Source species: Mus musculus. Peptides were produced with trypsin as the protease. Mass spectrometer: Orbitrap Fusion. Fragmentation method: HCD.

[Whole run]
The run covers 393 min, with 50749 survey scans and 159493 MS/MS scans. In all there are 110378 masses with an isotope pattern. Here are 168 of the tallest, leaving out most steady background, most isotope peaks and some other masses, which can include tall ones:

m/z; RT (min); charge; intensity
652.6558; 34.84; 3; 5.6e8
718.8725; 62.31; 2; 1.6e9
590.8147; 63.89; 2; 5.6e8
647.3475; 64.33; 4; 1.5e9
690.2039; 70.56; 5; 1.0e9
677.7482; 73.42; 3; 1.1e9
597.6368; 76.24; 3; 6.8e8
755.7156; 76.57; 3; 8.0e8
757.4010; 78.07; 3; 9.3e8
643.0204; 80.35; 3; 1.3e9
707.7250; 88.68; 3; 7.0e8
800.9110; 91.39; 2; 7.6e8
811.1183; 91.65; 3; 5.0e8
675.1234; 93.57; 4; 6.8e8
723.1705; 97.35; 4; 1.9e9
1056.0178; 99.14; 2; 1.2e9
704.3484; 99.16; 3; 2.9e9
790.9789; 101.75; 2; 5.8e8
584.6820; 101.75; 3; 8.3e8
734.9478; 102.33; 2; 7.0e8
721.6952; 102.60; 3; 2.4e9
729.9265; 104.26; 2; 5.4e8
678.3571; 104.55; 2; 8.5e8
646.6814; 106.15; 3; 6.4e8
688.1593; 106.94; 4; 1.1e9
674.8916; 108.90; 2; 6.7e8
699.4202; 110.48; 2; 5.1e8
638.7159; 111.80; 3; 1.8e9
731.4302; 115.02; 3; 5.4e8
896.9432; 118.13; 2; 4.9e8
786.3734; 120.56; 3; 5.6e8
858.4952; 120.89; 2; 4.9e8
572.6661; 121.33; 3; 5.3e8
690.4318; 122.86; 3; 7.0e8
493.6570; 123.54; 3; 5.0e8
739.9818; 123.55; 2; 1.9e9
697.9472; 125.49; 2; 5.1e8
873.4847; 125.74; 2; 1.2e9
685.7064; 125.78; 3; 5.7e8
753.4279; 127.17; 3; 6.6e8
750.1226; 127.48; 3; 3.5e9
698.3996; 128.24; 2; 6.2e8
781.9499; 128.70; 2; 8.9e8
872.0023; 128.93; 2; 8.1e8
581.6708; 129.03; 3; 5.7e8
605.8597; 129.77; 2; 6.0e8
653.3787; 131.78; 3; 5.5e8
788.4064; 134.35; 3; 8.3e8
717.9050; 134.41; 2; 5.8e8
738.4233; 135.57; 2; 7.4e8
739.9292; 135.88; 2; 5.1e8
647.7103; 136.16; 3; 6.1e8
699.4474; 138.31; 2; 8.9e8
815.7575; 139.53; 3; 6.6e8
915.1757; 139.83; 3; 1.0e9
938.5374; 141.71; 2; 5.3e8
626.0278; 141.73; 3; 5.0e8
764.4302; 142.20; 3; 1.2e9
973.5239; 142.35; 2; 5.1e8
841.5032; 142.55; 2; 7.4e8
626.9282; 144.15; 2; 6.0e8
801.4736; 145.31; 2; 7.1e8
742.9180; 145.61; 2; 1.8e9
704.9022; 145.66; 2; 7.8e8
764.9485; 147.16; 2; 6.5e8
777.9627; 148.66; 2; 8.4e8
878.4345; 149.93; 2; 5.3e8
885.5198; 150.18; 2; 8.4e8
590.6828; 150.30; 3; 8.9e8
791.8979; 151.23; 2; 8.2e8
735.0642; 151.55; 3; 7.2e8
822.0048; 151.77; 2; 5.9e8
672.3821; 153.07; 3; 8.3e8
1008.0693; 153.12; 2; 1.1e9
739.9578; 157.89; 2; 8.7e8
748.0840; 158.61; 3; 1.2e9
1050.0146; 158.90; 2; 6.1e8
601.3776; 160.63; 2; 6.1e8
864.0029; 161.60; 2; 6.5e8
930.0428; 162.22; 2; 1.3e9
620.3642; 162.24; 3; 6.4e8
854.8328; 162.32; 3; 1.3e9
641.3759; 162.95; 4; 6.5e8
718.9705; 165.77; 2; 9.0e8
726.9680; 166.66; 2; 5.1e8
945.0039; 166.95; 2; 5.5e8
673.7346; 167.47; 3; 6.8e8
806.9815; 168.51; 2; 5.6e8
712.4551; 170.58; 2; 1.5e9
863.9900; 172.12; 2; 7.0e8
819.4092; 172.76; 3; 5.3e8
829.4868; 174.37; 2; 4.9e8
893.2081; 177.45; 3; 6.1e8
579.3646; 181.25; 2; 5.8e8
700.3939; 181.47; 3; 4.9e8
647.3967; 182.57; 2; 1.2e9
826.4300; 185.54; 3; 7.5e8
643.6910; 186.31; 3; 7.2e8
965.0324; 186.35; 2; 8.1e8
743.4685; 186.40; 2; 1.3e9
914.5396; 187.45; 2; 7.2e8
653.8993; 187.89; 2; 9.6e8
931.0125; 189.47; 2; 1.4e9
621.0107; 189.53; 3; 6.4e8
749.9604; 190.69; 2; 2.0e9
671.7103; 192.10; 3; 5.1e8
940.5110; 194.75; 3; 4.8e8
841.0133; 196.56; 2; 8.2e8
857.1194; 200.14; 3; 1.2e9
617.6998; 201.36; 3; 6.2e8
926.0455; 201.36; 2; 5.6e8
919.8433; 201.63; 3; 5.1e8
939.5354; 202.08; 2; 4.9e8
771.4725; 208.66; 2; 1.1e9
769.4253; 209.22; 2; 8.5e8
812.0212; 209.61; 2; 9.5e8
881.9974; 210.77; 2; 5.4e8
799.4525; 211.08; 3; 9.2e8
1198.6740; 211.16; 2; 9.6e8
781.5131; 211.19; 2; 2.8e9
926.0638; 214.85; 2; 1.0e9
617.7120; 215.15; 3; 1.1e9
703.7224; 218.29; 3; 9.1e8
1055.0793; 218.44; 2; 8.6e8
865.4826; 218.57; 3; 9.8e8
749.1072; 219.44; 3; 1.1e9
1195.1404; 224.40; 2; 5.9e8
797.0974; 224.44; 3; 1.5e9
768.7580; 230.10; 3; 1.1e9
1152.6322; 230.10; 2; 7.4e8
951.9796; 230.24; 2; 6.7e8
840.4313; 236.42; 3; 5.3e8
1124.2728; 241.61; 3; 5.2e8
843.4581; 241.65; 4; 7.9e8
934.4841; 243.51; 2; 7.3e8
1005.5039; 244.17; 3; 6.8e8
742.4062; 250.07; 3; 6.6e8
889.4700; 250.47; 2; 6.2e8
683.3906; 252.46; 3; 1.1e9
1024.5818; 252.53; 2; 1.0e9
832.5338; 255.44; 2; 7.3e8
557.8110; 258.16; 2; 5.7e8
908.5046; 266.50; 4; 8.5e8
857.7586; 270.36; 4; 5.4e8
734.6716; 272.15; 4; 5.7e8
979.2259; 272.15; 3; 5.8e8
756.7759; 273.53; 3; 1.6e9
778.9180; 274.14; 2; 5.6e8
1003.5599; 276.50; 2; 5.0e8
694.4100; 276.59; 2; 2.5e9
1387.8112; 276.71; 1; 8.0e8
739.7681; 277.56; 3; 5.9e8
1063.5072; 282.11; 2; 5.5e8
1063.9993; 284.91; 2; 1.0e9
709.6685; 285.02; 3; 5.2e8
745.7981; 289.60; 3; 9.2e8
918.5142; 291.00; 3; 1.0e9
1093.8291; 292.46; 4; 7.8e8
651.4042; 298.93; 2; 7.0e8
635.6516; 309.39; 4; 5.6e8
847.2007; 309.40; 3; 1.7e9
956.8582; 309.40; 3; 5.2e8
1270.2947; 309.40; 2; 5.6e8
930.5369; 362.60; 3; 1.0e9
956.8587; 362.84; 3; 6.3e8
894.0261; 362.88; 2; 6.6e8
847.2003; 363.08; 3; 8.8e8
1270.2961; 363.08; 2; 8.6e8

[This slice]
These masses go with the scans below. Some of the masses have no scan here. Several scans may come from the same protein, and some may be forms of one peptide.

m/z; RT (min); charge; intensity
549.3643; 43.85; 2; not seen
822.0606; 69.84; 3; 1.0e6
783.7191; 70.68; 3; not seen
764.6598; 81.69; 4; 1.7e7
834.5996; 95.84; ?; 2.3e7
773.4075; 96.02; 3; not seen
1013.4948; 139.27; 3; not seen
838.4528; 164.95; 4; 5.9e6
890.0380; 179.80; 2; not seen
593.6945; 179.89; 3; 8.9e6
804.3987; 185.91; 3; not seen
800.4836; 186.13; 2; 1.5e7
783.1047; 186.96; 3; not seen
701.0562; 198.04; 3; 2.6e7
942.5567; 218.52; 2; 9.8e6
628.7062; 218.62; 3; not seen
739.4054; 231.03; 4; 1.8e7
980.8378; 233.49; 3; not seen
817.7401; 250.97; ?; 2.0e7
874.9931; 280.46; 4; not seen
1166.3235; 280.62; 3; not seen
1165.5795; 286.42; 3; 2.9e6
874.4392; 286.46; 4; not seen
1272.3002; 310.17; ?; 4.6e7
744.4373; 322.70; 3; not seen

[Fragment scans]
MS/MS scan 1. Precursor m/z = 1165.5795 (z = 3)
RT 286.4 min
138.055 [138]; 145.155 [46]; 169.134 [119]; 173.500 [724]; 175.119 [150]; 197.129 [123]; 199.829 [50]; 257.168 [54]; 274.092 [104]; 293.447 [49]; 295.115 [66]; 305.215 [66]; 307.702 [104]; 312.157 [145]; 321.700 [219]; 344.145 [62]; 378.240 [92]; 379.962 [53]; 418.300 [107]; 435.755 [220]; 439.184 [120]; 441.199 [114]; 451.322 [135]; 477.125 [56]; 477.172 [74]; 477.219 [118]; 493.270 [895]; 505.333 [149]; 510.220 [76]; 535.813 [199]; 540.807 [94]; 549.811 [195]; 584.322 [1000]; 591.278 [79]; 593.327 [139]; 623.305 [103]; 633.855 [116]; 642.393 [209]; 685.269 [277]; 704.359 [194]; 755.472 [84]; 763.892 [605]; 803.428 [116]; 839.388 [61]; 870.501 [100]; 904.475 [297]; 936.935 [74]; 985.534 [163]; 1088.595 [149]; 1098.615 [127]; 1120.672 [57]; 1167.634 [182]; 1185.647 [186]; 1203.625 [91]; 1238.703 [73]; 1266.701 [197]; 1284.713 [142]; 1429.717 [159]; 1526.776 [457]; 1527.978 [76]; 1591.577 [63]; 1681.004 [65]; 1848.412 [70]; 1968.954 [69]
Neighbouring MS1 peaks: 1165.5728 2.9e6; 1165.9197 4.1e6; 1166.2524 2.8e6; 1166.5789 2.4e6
Annotated peaks:
- 175.119: y1
- 591.278: y5
- 704.359: y6
- 803.428: y7
- 904.475: y8
- 1088.595: y10
- 1203.625: y11
- 1429.717: y13
- 1526.776: y14
- 763.892: y14 2+
- 418.300: b1
- 505.333: b2
- 642.393: b3
- 321.700: b3 2+
- 755.472: b4
- 378.240: b4 2+
- 870.501: b5
- 435.755: b5 2+
- 985.534: b6
- 493.270: b6 2+
- 1098.615: b7
- 549.811: b7 2+
- 1185.647: b8
- 593.327: b8 2+
- 1284.713: b9
- 540.807: b7-H2O 2+
- 1167.634: b8-H2O
- 584.322: b8-H2O 2+
- 1266.701: b9-H2O
- 633.855: b9-H2O 2+
- 169.134: int VP-CO
- 197.129: int VP
- 312.157: int PVD
- 344.145: int LDD
- 439.184: int EDPP
- 441.199: int PVDE
- 510.220: int PPEDA
- 623.305: int PPEDAL
- 685.269: int PVDEED
- 305.215: tag ion
Likeliest peptide: (+304.21)-ISHLDDLSVPVDEEDPPEDALTVLTAEDR
Reliability: confident, 99%

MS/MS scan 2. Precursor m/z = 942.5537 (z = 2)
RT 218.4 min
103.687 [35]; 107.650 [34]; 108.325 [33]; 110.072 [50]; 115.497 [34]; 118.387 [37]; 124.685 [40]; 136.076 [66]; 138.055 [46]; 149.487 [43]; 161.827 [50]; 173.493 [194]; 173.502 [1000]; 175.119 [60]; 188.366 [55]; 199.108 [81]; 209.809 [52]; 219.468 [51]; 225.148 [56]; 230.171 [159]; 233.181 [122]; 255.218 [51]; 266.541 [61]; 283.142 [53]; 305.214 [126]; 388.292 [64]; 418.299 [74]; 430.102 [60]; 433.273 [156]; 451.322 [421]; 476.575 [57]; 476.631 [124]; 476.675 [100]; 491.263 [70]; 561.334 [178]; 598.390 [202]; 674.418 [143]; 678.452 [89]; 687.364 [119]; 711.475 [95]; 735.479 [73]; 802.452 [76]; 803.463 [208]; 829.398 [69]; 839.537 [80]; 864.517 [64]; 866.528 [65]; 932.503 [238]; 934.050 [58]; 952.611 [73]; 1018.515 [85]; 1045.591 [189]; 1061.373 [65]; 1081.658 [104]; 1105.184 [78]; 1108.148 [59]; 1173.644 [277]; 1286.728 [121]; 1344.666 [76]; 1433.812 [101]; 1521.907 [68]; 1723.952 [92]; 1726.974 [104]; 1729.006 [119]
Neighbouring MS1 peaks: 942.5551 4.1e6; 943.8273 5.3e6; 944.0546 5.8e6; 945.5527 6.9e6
Annotated peaks:
- 451.322: y1
- 598.390: y2
- 711.475: y3
- 839.537: y4
- 952.611: y5
- 1081.658: y6
- 433.273: b1
- 561.334: b2
- 674.418: b3
- 803.463: b4
- 932.503: b5
- 1045.591: b6
- 1173.644: b7
- 1286.728: b8
- 1433.812: b9
- 934.050: prec-NH3 2+
- 305.214: tag ion
Likeliest peptide: (+304.21)-QQLEELQLFK(+304.21)
Reliability: confident, 99%

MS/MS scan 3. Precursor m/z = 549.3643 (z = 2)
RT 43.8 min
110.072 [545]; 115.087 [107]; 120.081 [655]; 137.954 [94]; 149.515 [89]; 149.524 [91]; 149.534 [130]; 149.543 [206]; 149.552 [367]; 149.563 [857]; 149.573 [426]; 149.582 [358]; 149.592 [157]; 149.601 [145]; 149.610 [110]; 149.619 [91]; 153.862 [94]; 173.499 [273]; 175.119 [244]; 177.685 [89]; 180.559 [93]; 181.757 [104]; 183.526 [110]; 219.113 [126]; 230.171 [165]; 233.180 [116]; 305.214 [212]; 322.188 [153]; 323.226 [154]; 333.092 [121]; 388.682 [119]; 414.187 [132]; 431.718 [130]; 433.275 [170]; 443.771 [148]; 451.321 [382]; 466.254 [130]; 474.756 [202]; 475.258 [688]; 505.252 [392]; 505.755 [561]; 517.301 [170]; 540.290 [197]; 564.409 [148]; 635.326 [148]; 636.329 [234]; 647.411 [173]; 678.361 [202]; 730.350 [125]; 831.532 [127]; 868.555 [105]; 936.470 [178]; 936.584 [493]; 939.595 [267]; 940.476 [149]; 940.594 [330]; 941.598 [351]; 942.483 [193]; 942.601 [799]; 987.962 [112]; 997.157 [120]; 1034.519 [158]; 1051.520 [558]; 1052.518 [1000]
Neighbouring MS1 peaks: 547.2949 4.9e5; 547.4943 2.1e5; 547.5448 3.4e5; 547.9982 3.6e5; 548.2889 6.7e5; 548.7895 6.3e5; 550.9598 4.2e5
Annotated peaks: nothing assigned
Likeliest peptide: no peptide assigned

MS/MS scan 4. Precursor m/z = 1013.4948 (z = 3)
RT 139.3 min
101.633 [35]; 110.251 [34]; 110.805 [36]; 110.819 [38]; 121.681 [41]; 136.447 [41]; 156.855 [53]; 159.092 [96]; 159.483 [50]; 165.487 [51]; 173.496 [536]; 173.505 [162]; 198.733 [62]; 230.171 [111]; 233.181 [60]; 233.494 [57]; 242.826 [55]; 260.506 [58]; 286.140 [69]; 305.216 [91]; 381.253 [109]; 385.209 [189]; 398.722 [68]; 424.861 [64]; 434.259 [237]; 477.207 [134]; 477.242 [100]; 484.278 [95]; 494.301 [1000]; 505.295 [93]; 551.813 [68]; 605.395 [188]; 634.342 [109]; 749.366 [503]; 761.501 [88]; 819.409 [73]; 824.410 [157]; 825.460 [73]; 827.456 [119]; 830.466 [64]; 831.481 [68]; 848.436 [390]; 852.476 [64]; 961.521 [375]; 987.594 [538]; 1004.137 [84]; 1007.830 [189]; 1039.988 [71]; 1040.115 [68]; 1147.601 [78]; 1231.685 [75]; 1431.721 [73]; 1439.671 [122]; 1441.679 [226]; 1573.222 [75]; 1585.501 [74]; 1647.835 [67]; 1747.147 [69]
Annotated peaks:
- 605.395: y3
- 761.501: y4
- 381.253: y4 2+
- 987.594: y6
- 494.301: y6 2+
- 551.813: y7 2+
- 1647.835: y12
- 824.410: y12 2+
- 434.259: b1
- 505.295: b2
- 634.342: b3
- 749.366: b4
- 848.436: b5
- 961.521: b6
- 1147.601: b7
- 1007.830: prec-NH3 3+
- 159.092: immonium W
- 305.216: tag ion
Likeliest peptide: (+304.21)-EAEDVIWEDSEAEEDPERPGK(+304.21)
Reliability: confident, 99%

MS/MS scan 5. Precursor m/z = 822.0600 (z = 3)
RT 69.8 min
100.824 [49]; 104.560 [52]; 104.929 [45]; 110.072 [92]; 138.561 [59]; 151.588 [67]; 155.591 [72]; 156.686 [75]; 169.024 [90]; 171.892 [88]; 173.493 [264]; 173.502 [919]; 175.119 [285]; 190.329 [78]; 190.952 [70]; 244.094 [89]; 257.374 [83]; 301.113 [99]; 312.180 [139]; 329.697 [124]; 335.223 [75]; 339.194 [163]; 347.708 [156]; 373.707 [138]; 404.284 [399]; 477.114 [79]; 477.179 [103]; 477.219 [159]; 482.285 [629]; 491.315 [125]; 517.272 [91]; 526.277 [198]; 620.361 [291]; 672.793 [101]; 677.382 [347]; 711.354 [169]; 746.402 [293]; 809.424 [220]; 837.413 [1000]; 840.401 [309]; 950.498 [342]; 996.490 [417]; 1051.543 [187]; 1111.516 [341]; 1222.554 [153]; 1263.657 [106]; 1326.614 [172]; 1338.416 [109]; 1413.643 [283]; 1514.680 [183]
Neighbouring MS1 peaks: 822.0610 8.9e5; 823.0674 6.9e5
Annotated peaks:
- 175.119: y1
- 312.180: y2
- 482.285: y4
- 711.354: y6
- 840.401: y7
- 996.490: y9
- 1111.516: y10
- 1326.614: y12
- 1413.643: y13
- 1514.680: y14
- 404.284: b1
- 491.315: b2
- 620.361: b3
- 677.382: b4
- 837.413: b5
- 950.498: b6
- 1051.543: b7
- 1222.554: y11-NH3
- 244.094: int QD
- 301.113: int QDG
- 110.072: immonium H
Likeliest peptide: (+304.21)-VSEGC(+57.02)LTSSQDGVENDGLHR
Reliability: confident, 99%

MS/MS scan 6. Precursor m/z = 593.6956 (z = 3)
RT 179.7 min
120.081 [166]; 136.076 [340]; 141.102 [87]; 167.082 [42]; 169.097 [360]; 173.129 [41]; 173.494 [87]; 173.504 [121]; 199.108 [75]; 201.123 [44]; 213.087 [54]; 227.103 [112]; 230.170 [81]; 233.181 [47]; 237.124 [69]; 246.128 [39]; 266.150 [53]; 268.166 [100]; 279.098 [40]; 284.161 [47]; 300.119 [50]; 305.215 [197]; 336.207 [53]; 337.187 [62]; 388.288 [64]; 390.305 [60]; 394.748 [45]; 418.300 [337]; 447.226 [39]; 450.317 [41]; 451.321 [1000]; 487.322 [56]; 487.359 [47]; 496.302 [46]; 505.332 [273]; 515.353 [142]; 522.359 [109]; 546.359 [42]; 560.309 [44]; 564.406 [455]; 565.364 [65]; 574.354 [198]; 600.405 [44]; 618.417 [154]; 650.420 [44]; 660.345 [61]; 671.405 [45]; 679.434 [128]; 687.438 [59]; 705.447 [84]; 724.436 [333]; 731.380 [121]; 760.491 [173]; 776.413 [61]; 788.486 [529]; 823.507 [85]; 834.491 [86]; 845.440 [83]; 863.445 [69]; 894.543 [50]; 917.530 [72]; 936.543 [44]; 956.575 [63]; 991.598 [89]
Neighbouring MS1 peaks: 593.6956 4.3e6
Annotated peaks:
- 451.321: y1
- 564.406: y2
- 724.436: y3
- 823.507: y4
- 894.543: y5
- 991.598: y6
- 496.302: y6 2+
- 418.300: b1
- 505.332: b2
- 788.486: b5
- 956.575: b7
- 487.322: b2-H2O
- 574.354: b3-H2O
- 671.405: b4-H2O
- 390.305: a1
- 760.491: a5
- 141.102: int PA-CO
- 169.097: int PA
- 266.150: int SPV-H2O
- 268.166: int VPA
- 284.161: int SPV
- 305.215: tag ion
Likeliest peptide: (+304.21)-LSSPVPAVC(+57.02)LK(+304.21)
Reliability: confident, 99%
Probably co-isolated: (+304.21)-LSISETYDLK(+304.21) [z=3] - b3 618.417, y3 679.434, b4 705.447, b5 834.491

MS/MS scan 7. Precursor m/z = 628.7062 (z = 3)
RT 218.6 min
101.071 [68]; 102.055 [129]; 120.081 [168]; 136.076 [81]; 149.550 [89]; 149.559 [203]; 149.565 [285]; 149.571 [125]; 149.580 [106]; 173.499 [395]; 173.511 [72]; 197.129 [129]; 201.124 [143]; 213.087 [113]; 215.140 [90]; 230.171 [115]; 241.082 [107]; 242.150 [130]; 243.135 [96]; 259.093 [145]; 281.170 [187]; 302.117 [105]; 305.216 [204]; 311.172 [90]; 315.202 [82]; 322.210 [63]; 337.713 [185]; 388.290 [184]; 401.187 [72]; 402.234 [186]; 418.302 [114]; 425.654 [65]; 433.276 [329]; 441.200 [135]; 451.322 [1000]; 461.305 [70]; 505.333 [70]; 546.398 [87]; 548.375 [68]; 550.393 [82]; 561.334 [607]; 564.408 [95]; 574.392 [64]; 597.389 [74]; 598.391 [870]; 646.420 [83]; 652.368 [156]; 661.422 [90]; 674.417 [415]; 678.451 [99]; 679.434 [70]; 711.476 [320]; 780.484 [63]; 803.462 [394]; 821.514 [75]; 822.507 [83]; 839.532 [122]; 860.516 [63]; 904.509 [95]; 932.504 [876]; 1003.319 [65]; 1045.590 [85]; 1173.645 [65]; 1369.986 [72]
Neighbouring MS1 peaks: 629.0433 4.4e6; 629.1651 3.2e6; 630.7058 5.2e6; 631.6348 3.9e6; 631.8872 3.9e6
The same neutral mass as scan 2, in a different charge state and at about the same time. Recurring here: scan 2's b4, b5, b6, b7, y1, y2, y3 and y4.
Annotated peaks:
- 451.322: y1
- 598.391: y2
- 711.476: y3
- 839.532: y4
- 433.276: b1
- 561.334: b2
- 674.417: b3
- 803.462: b4
- 932.504: b5
- 1045.590: b6
- 1173.645: b7
- 822.507: y4-NH3
- 646.420: a3
- 904.509: a5
- 215.140: int LE-CO
- 241.082: int EE-H2O
- 242.150: int QL
- 243.135: int LE
- 259.093: int EE
- 101.071: immonium Q
- 102.055: immonium E
- 120.081: immonium F
- 305.216: tag ion
Likeliest peptide: (+304.21)-QQLEELQLFK(+304.21)
Reliability: confident, 99%

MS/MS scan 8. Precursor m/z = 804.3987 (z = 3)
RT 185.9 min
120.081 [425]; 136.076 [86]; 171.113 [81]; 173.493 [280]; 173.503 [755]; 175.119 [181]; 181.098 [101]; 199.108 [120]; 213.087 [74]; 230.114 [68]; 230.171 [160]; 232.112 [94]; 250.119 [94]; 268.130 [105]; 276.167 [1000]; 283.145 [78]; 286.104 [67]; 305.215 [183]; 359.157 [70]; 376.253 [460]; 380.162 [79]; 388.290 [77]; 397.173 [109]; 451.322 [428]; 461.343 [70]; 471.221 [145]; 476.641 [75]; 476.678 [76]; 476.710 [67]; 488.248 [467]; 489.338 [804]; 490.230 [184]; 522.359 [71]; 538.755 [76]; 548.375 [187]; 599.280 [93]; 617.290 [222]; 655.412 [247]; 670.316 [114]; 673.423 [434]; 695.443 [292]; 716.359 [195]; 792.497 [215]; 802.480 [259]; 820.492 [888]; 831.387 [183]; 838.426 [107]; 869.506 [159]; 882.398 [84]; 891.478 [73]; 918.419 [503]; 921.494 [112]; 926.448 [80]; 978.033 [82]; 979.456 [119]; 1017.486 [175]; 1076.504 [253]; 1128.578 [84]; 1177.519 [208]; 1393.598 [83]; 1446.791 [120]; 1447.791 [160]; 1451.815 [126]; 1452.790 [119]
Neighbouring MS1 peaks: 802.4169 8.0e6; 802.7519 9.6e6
Annotated peaks:
- 175.119: y1
- 276.167: y2
- 488.248: y4
- 617.290: y5
- 716.359: y6
- 831.387: y7
- 918.419: y8
- 1017.486: y9
- 1177.519: y10
- 1393.598: y12
- 376.253: b1
- 489.338: b2
- 673.423: b4
- 820.492: b5
- 471.221: y4-NH3
- 599.280: y5-H2O
- 655.412: b4-H2O
- 802.480: b5-H2O
- 461.343: a2
- 792.497: a5
- 171.113: int PT-CO
- 181.098: int PT-H2O
- 199.108: int PT
- 213.087: int PD
- 120.081: immonium F
- 305.215: tag ion
Likeliest peptide: (+304.21)-ALPSFPTSEC(+57.02)VSDVEPDTR
Reliability: confident, 99%

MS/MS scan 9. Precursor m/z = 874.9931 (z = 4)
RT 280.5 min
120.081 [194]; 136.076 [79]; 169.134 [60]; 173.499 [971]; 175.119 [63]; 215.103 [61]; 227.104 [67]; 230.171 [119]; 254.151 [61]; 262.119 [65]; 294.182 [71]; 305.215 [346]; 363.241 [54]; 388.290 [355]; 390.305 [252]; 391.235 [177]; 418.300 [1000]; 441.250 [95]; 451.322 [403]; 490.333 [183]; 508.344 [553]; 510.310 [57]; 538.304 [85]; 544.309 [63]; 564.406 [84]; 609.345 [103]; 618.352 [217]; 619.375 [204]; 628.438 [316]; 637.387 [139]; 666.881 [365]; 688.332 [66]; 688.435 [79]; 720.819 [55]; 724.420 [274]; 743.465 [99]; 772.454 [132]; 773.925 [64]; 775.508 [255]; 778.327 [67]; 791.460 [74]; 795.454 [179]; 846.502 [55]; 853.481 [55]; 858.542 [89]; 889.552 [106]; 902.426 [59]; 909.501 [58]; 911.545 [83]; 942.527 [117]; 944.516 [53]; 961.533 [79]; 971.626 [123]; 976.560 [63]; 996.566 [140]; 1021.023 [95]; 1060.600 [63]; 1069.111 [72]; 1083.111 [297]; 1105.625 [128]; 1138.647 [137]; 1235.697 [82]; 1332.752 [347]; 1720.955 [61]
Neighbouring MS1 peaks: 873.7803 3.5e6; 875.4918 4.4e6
Annotated peaks:
- 451.322: y1
- 508.344: y2
- 637.387: y3
- 724.420: y4
- 795.454: y5
- 942.527: y6
- 1138.647: y8
- 1235.697: y9
- 618.352: y9 2+
- 1332.752: y10
- 666.881: y10 2+
- 911.545: y12 2+
- 418.300: b1
- 628.438: b3
- 775.508: b4
- 889.552: b5
- 1105.625: b7
- 1083.111: b14 2+
- 490.333: y2-H2O
- 619.375: y3-H2O
- 609.345: y9-H2O 2+
- 390.305: a1
- 215.103: int DV
- 262.119: int FN
- 294.182: int PPV
- 391.235: int PPPV
- 441.250: int PPVF
- 538.304: int PPPVF
- 688.332: int PLFNTD
- 120.081: immonium F
- 305.215: tag ion
Likeliest peptide: (+304.21)-IPLFNTDVDNLEGK(+304.21)PPPVFASEGK(+304.21)
Reliability: confident, 99%

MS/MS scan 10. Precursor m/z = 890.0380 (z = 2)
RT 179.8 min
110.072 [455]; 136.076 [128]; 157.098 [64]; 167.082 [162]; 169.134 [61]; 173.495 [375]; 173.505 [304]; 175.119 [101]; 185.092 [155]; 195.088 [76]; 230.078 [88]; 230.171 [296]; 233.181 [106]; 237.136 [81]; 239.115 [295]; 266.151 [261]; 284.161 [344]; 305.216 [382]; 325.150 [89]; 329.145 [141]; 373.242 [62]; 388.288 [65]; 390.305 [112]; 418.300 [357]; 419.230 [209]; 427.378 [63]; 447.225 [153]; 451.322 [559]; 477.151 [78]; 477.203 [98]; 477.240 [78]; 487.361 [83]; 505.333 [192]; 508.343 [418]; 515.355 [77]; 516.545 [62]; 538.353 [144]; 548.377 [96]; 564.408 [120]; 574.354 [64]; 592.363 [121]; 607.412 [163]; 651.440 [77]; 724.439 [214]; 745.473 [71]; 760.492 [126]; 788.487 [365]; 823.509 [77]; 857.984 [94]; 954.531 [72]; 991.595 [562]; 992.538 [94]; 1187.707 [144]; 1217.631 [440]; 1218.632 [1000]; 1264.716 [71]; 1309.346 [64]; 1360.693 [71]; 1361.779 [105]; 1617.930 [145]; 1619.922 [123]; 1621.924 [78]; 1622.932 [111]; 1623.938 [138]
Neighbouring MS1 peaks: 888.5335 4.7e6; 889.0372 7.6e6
The same neutral mass as scan 6, at another charge and at about the same time. Shared peaks include scan 6's b1, b2, b5, y1, y2, y3, y4 and y6.
Annotated peaks:
- 451.322: y1
- 564.408: y2
- 724.439: y3
- 823.509: y4
- 991.595: y6
- 1187.707: y8
- 1361.779: y10
- 418.300: b1
- 505.333: b2
- 592.363: b3
- 788.487: b5
- 574.354: b3-H2O
- 390.305: a1
- 760.492: a5
- 266.151: int SPV-H2O
- 284.161: int SPV
- 305.216: tag ion
Likeliest peptide: (+304.21)-LSSPVPAVC(+57.02)LK(+304.21)
Reliability: confident, 99%

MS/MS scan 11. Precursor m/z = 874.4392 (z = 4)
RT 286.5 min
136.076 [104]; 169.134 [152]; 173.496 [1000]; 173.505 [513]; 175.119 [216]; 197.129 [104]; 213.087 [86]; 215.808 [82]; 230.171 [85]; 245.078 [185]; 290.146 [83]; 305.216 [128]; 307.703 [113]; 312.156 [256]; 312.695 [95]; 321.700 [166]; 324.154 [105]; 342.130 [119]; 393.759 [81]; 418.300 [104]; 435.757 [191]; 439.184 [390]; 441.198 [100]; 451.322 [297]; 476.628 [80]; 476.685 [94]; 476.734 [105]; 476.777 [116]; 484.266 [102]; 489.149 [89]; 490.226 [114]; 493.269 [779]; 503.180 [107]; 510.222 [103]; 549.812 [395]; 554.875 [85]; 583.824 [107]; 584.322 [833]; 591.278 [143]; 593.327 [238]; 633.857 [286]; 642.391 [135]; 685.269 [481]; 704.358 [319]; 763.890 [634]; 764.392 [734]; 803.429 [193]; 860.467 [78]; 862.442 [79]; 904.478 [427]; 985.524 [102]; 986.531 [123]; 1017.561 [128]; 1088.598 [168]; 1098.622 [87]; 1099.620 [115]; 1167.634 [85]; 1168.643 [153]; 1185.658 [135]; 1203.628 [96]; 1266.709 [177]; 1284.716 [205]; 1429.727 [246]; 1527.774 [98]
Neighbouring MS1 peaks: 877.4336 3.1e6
Same neutral mass as scan 1, at another charge and at about the same time. Shared peaks include scan 1's y5, y6, y7, y8, y10, y11, y13 and y14 2+.
Annotated peaks:
- 175.119: y1
- 290.146: y2
- 490.226: y4
- 591.278: y5
- 704.358: y6
- 803.429: y7
- 904.478: y8
- 1017.561: y9
- 1088.598: y10
- 1203.628: y11
- 1429.727: y13
- 763.890: y14 2+
- 418.300: b1
- 642.391: b3
- 321.700: b3 2+
- 435.757: b5 2+
- 985.524: b6
- 493.269: b6 2+
- 1098.622: b7
- 549.812: b7 2+
- 1185.658: b8
- 593.327: b8 2+
- 1284.716: b9
- 312.695: b3-H2O 2+
- 484.266: b6-H2O 2+
- 1167.634: b8-H2O
- 584.322: b8-H2O 2+
- 1266.709: b9-H2O
- 633.857: b9-H2O 2+
- 169.134: int VP-CO
- 197.129: int VP
- 213.087: int DP
- 245.078: int DE
- 312.156: int PVD
- 324.154: int PPE
- 342.130: int EDP
- 439.184: int EDPP
- 441.198: int PVDE
- 489.149: int DEED
- 510.222: int PPEDA
- 685.269: int PVDEED
- 305.216: tag ion
- 764.392: y14 2+ isotope
- 986.531: b6 isotope
- 1099.620: b7 isotope
Likeliest peptide: (+304.21)-ISHLDDLSVPVDEEDPPEDALTVLTAEDR
Reliability: confident, 99%

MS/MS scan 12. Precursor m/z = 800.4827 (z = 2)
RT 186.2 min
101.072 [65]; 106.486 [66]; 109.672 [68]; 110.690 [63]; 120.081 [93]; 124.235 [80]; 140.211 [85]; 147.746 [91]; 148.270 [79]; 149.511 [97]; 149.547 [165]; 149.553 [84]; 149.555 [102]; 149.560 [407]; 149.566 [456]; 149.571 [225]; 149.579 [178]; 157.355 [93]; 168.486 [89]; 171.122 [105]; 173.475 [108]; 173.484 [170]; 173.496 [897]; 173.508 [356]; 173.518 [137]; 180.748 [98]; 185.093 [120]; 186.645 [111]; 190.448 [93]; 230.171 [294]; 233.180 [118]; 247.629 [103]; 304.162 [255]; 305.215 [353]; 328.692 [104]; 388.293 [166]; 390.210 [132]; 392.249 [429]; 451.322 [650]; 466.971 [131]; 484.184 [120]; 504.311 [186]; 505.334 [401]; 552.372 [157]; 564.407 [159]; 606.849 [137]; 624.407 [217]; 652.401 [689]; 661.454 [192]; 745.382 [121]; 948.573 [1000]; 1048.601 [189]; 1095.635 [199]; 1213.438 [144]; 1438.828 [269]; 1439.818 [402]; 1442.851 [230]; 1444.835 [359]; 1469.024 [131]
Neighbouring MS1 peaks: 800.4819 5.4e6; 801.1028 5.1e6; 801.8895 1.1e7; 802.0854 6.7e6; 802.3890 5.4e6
Annotated peaks:
- 451.322: y1
- 552.372: y2
- 948.573: y6
- 1095.635: y7
- 392.249: b1
- 505.334: b2
- 652.401: b3
- 1048.601: b7
- 624.407: a3
- 120.081: immonium F
- 305.215: tag ion
Likeliest peptide: (+304.21)-SLFPGLETK(+304.21)
Reliability: confident, 98%

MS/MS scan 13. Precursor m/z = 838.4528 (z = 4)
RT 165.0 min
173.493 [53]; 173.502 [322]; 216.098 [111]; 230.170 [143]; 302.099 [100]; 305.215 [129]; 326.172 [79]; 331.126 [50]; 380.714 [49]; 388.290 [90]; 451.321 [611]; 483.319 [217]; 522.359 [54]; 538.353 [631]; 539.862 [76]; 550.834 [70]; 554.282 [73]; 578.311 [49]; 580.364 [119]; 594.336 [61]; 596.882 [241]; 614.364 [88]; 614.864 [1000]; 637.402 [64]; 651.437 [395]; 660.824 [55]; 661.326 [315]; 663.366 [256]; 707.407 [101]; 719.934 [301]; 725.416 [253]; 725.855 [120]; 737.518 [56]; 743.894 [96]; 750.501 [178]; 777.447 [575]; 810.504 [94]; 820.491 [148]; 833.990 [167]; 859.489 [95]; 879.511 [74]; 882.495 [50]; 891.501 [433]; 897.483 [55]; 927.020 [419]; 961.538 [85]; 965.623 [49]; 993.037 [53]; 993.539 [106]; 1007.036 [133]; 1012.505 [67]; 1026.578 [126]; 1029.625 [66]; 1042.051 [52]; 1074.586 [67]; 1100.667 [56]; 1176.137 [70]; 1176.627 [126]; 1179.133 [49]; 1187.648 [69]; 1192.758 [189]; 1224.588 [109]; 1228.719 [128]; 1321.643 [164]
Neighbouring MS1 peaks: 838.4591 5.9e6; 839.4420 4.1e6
Annotated peaks:
- 451.321: y1
- 538.353: y2
- 651.437: y3
- 750.501: y4
- 737.518: b1
- 1029.625: b3
- 1100.667: b4
- 550.834: b4 2+
- 1228.719: b5
- 614.864: b5 2+
- 719.934: b7 2+
- 777.447: b8 2+
- 833.990: b9 2+
- 891.501: b10 2+
- 927.020: b11 2+
- 1007.036: b12 2+
- 882.495: b10-H2O 2+
- 216.098: int SQ
- 302.099: int DEG
- 326.172: int PLD
- 331.126: int SQD
- 554.282: int PLDLD
- 305.215: tag ion
Likeliest peptide: (+304.21)-K(+304.21)YEAQPLDLDAC(+57.02)SQDEGAVISK(+304.21) isolated at M+1
Reliability: confident, 98%

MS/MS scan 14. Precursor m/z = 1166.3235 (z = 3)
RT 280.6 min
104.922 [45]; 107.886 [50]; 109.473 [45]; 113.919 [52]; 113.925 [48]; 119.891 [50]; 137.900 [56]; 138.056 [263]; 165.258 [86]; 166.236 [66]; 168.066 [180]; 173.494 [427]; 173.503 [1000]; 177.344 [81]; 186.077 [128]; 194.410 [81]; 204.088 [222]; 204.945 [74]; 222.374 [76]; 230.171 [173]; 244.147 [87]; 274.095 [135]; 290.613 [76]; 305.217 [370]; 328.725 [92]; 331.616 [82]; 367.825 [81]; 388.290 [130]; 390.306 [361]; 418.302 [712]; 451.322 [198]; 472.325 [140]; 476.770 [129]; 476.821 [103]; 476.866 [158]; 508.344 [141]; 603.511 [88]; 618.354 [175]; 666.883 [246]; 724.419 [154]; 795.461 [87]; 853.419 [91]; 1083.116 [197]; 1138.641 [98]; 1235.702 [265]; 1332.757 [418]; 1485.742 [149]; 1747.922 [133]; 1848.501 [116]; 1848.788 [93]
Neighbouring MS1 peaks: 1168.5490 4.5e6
The same neutral mass as scan 9, at another charge and at about the same time. The peaks in common include that scan's y2, y4, y5, y8, y9, y9 2+, y10 and y10 2+.
Annotated peaks:
- 451.322: y1
- 508.344: y2
- 724.419: y4
- 795.461: y5
- 1138.641: y8
- 1235.702: y9
- 618.354: y9 2+
- 1332.757: y10
- 666.883: y10 2+
- 418.302: b1
- 1083.116: b14 2+
- 390.306: a1
- 305.217: tag ion
Likeliest peptide: (+304.21)-IPLFNTDVDNLEGK(+304.21)PPPVFASEGK(+304.21)
Reliability: fairly confident, 90%

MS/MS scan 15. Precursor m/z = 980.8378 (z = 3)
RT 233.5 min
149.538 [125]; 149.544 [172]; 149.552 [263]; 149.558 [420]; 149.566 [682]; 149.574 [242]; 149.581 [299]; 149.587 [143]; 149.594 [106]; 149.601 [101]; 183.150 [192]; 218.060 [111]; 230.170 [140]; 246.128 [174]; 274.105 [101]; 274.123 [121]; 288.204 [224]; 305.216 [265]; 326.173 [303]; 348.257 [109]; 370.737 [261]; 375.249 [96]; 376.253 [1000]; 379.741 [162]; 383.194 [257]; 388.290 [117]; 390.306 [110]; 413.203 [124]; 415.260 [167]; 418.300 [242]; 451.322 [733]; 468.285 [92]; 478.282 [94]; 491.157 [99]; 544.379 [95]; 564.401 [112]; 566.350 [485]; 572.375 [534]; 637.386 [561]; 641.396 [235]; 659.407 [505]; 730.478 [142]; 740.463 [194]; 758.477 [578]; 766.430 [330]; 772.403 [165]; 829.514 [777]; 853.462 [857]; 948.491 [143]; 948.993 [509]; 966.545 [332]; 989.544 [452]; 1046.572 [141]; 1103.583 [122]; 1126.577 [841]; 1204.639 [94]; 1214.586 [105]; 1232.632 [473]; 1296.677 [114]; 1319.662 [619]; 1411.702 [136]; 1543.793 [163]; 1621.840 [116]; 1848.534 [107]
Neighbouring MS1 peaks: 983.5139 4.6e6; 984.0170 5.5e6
Annotated peaks:
- 451.322: y1
- 566.350: y2
- 637.386: y3
- 766.430: y4
- 853.462: y5
- 966.545: y6
- 1126.577: y7
- 1296.677: y9
- 1411.702: y10
- 1621.840: y12
- 376.253: b1
- 572.375: b3
- 659.407: b4
- 758.477: b5
- 829.514: b6
- 989.544: b7
- 1046.572: b8
- 1103.583: b9
- 1232.632: b10
- 1319.662: b11
- 641.396: b4-H2O
- 740.463: b5-H2O
- 348.257: a1
- 544.379: a3
- 730.478: a5
- 1204.639: a10
- 218.060: int C(+57.02)G
- 246.128: int IC(+57.02)-CO
- 274.105: int GES
- 274.123: int IC(+57.02)
- 326.173: int PLD
- 383.194: int PLDG
- 413.203: int SPLD
- 305.216: tag ion
Likeliest peptide: (+304.21)-APVSVAC(+57.02)GGESPLDGIC(+57.02)LSEADK(+304.21)
Reliability: confident, 99%

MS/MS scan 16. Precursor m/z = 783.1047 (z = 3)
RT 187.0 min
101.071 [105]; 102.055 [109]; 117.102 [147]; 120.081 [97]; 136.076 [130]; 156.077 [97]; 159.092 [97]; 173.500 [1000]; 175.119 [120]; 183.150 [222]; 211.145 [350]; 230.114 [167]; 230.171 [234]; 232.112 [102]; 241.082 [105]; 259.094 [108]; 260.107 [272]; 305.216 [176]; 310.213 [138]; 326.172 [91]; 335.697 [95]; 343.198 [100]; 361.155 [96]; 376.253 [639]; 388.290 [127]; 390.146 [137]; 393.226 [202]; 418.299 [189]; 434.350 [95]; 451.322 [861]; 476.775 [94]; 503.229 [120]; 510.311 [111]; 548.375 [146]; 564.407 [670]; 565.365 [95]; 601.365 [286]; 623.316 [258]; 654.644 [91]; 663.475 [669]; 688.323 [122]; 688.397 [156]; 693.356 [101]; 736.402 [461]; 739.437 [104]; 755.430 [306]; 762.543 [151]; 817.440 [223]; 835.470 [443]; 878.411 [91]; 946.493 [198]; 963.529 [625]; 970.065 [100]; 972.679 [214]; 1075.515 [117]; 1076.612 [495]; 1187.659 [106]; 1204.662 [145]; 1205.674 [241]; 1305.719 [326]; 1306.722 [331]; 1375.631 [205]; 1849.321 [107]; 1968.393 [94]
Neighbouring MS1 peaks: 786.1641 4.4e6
Annotated peaks:
- 451.322: y1
- 564.407: y2
- 663.475: y3
- 762.543: y4
- 972.679: y6
- 376.253: b1
- 601.365: b3
- 688.397: b4
- 817.440: b5
- 1375.631: b10
- 310.213: int PLV
- 326.172: int DPL
- 101.071: immonium Q
- 102.055: immonium E
- 305.216: tag ion
Likeliest peptide: (+304.21)-APQSEEEANDPLVVLK(+304.21)
Reliability: confident, 99%

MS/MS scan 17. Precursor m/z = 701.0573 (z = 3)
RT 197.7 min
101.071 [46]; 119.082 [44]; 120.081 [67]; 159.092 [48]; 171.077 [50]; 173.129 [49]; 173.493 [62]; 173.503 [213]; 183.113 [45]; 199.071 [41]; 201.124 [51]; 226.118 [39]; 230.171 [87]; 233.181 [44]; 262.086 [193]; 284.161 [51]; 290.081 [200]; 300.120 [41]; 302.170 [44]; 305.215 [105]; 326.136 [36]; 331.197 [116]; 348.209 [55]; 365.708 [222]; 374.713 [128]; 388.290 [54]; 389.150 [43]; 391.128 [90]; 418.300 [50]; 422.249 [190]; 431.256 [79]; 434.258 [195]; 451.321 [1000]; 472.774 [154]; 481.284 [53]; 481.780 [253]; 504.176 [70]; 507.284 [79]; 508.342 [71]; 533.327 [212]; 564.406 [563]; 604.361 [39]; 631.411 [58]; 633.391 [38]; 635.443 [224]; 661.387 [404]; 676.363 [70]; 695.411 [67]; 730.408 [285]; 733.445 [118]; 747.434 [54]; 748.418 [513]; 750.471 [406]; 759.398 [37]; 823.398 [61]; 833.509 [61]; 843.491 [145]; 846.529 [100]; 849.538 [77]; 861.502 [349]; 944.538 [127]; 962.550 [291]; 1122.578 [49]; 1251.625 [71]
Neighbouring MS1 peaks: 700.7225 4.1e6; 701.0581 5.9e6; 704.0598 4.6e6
Annotated peaks:
- 451.321: y1
- 418.300: b1
- 533.327: b2
- 733.445: b4
- 861.502: b5
- 962.550: b6
- 843.491: b5-H2O
- 944.538: b6-H2O
- 833.509: a5
- 101.071: immonium Q
- 305.215: tag ion
Likeliest peptide: (+304.21)-LDSLQTRQQM(+15.99)EK(+304.21)
Reliability: confident, 98%

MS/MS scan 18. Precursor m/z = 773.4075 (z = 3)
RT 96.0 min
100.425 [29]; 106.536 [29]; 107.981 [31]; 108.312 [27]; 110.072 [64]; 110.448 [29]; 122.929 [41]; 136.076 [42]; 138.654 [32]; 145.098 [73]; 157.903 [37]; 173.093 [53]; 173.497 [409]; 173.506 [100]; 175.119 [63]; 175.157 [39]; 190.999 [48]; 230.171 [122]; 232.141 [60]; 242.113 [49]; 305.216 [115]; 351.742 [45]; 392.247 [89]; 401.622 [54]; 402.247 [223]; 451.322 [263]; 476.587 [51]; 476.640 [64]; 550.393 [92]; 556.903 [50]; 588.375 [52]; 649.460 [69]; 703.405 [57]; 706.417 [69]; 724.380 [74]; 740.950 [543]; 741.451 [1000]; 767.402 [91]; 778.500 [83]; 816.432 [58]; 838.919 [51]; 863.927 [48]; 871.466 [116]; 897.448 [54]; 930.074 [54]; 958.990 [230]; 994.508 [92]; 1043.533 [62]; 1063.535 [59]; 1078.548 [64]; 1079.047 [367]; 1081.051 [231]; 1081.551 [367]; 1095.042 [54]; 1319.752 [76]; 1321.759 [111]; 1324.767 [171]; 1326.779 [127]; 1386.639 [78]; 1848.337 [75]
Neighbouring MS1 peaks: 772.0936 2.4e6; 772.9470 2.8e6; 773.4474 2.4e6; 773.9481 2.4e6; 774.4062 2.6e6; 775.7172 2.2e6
Annotated peaks:
- 175.119: y1
- 232.141: y2
- 402.247: y4
- 871.466: y9
- 1386.639: y13
- 863.927: y16 2+
- 392.247: b1
- 724.380: b10 2+
- 816.432: b12 2+
- 958.990: b15 2+
- 994.508: b16 2+
- 767.402: prec-H2O 3+
- 305.216: tag ion
Likeliest peptide: (+304.21)-SVTLARPC(+57.02)EEPSVADAVGR
Reliability: confident, 99%

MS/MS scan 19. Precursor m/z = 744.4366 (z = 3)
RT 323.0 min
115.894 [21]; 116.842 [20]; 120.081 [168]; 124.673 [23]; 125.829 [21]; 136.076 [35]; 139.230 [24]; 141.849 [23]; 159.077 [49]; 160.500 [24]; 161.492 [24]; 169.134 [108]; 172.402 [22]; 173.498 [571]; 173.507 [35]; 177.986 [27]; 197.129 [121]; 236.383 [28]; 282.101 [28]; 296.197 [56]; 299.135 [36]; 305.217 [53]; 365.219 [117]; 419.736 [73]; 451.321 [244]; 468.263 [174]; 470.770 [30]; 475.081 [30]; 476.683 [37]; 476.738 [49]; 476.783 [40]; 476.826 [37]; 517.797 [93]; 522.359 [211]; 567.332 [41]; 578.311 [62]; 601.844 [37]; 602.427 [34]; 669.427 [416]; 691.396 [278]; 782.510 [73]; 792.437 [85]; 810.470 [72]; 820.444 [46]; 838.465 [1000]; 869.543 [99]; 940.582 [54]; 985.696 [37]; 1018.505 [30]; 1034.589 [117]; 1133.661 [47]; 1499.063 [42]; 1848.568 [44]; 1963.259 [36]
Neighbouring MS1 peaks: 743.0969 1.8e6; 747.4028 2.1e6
Annotated peaks:
- 451.321: y1
- 522.359: y2
- 669.427: y3
- 782.510: y4
- 869.543: y5
- 940.582: y6
- 578.311: b3
- 691.396: b4
- 838.465: b5
- 1034.589: b7
- 1133.661: b8
- 810.470: a5
- 159.077: int SA
- 169.134: int PV-CO
- 197.129: int PV
- 296.197: int PVV
- 120.081: immonium F
- 305.217: tag ion
Likeliest peptide: (+304.21)-ADSLFPVVSAASIFAK(+304.21)
Reliability: confident, 99%

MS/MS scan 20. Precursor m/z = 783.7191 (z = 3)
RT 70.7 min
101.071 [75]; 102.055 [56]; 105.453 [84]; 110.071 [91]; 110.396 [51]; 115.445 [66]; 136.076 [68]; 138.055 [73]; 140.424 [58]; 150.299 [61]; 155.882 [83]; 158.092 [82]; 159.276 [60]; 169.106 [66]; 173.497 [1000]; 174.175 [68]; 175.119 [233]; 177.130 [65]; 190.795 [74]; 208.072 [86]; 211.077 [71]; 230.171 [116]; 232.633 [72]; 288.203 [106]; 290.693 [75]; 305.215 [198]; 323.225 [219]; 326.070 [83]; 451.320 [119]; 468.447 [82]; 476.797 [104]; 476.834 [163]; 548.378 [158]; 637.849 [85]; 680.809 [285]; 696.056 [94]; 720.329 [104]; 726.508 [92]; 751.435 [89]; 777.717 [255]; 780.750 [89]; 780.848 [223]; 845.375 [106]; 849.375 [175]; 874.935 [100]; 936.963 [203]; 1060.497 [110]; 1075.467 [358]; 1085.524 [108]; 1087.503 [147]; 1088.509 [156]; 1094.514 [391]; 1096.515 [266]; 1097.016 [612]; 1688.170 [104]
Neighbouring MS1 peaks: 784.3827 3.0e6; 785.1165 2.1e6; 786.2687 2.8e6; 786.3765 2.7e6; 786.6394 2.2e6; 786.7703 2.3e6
Annotated peaks:
- 175.119: y1
- 720.329: y7
- 849.375: y8
- 1075.467: y10
- 680.809: y12 2+
- 780.848: y14 2+
- 845.375: y15 2+
- 637.849: b8 2+
- 936.963: b14 2+
- 158.092: y1-NH3
- 777.717: prec-H2O 3+
- 101.071: immonium Q
- 102.055: immonium E
- 305.215: tag ion
Likeliest peptide: (+304.21)-LLEEAEERPEEGGEQSSR
Reliability: fairly confident, 90%

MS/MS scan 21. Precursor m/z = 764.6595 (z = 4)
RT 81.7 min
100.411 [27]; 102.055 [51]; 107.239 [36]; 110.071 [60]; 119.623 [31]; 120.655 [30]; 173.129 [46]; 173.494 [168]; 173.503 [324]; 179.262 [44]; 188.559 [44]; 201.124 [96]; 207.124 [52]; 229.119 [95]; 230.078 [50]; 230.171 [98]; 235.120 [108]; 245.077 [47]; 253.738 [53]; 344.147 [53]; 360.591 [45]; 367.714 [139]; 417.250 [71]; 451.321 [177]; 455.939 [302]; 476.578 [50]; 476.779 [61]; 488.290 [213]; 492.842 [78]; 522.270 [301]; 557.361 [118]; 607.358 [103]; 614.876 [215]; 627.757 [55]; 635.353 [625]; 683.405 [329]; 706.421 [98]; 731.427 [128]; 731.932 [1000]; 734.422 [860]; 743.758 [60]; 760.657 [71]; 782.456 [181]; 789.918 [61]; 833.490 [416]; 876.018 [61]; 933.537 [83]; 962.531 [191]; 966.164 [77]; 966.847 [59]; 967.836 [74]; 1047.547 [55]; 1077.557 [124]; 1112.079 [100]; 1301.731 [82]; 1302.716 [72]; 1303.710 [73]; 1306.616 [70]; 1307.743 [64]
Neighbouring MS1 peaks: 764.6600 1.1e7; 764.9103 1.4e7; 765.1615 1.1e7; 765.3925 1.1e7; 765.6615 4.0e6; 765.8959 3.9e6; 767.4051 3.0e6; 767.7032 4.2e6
Annotated peaks:
- 451.321: y1
- 492.842: y3 2+
- 557.361: y4 2+
- 614.876: y5 2+
- 683.405: y6 2+
- 455.939: y6 3+
- 731.932: y7 2+
- 488.290: y7 3+
- 782.456: y8 2+
- 1047.547: y13 2+
- 1112.079: y14 2+
- 522.270: b2
- 635.353: b3
- 734.422: b4
- 833.490: b5
- 962.531: b6
- 1077.557: b7
- 607.358: a3
- 173.129: int VT-CO
- 201.124: int VT
- 207.124: int PH-CO
- 229.119: int VE
- 230.078: int DN
- 235.120: int PH
- 245.077: int ED
- 344.147: int VED
- 102.055: immonium E
- 110.071: immonium H
Likeliest peptide: (+304.21)-GC(+57.02)LVVEDNDSVTPHDETK(+304.21)K(+304.21)
Reliability: confident, 99%

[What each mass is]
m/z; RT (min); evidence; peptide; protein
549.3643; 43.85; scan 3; unlabelled; -
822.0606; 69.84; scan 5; (+304.21)-VSEGC(+57.02)LTSSQDGVENDGLHR; Pus7
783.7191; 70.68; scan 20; (+304.21)-LLEEAEERPEEGGEQSSR; Akap9
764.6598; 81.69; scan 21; (+304.21)-GC(+57.02)LVVEDNDSVTPHDETK(+304.21)K(+304.21); Pus7
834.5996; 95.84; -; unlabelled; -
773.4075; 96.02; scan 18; (+304.21)-SVTLARPC(+57.02)EEPSVADAVGR; Ddx54
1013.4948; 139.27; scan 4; (+304.21)-EAEDVIWEDSEAEEDPERPGK(+304.21); Rnaseh2a
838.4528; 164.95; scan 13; (+304.21)-K(+304.21)YEAQPLDLDAC(+57.02)SQDEGAVISK(+304.21) isolated at M+1; Tacc1
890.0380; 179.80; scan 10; (+304.21)-LSSPVPAVC(+57.02)LK(+304.21); Rnaseh2a
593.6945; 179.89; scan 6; (+304.21)-LSSPVPAVC(+57.02)LK(+304.21); Rnaseh2a
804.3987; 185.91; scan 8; (+304.21)-ALPSFPTSEC(+57.02)VSDVEPDTR; Ddx54
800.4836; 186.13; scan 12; (+304.21)-SLFPGLETK(+304.21); Pus7
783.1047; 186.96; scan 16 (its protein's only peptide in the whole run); (+304.21)-APQSEEEANDPLVVLK(+304.21); Usp40 (rests on one peptide)
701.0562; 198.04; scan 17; (+304.21)-LDSLQTRQQM(+15.99)EK(+304.21); Akap9
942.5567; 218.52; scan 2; (+304.21)-QQLEELQLFK(+304.21); Pus7
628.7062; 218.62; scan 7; (+304.21)-QQLEELQLFK(+304.21); Pus7
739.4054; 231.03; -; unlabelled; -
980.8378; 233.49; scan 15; (+304.21)-APVSVAC(+57.02)GGESPLDGIC(+57.02)LSEADK(+304.21); Tacc1
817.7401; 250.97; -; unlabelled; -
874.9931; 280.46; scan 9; (+304.21)-IPLFNTDVDNLEGK(+304.21)PPPVFASEGK(+304.21); Pus7
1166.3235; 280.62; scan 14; (+304.21)-IPLFNTDVDNLEGK(+304.21)PPPVFASEGK(+304.21); Pus7
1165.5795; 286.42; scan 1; (+304.21)-ISHLDDLSVPVDEEDPPEDALTVLTAEDR; Pus7
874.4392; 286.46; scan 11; (+304.21)-ISHLDDLSVPVDEEDPPEDALTVLTAEDR; Pus7
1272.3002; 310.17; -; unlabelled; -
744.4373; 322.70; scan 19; (+304.21)-ADSLFPVVSAASIFAK(+304.21); Rnaseh2a

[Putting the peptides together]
- Scans 1, 2, 5, 7, 9, 11, 12, 14 and 21: 6 peptides of Pseudouridylate synthase 7 homolog (Pus7, Q91VU7). These scans cover residues 11-29, 32-51, 147-185, 212-220 and 595-618 of its 660 residues.
- Scans 4, 6, 10 and 19: 3 peptides of Ribonuclease H2 subunit A (Rnaseh2a, Q9CWY8). These scans cover residues 16-26, 169-184 and 249-269 of its 301 residues.
- Scans 8 and 18: 2 peptides of ATP-dependent RNA helicase DDX54 (Ddx54, Q8K4L0). These scans cover residues 63-81 and 459-477 of its 874 residues.
- Scans 13 and 15: 2 peptides of Transforming acidic coiled-coil-containing protein 1 (Tacc1, Q6Y685). These scans cover residues 468-489 and 550-572 of its 774 residues.
- Scans 17 and 20: 2 peptides of A-kinase anchor protein 9 (Akap9, Q70FJ1). These scans cover residues 2603-2620 and 3262-3273 of its 3797 residues.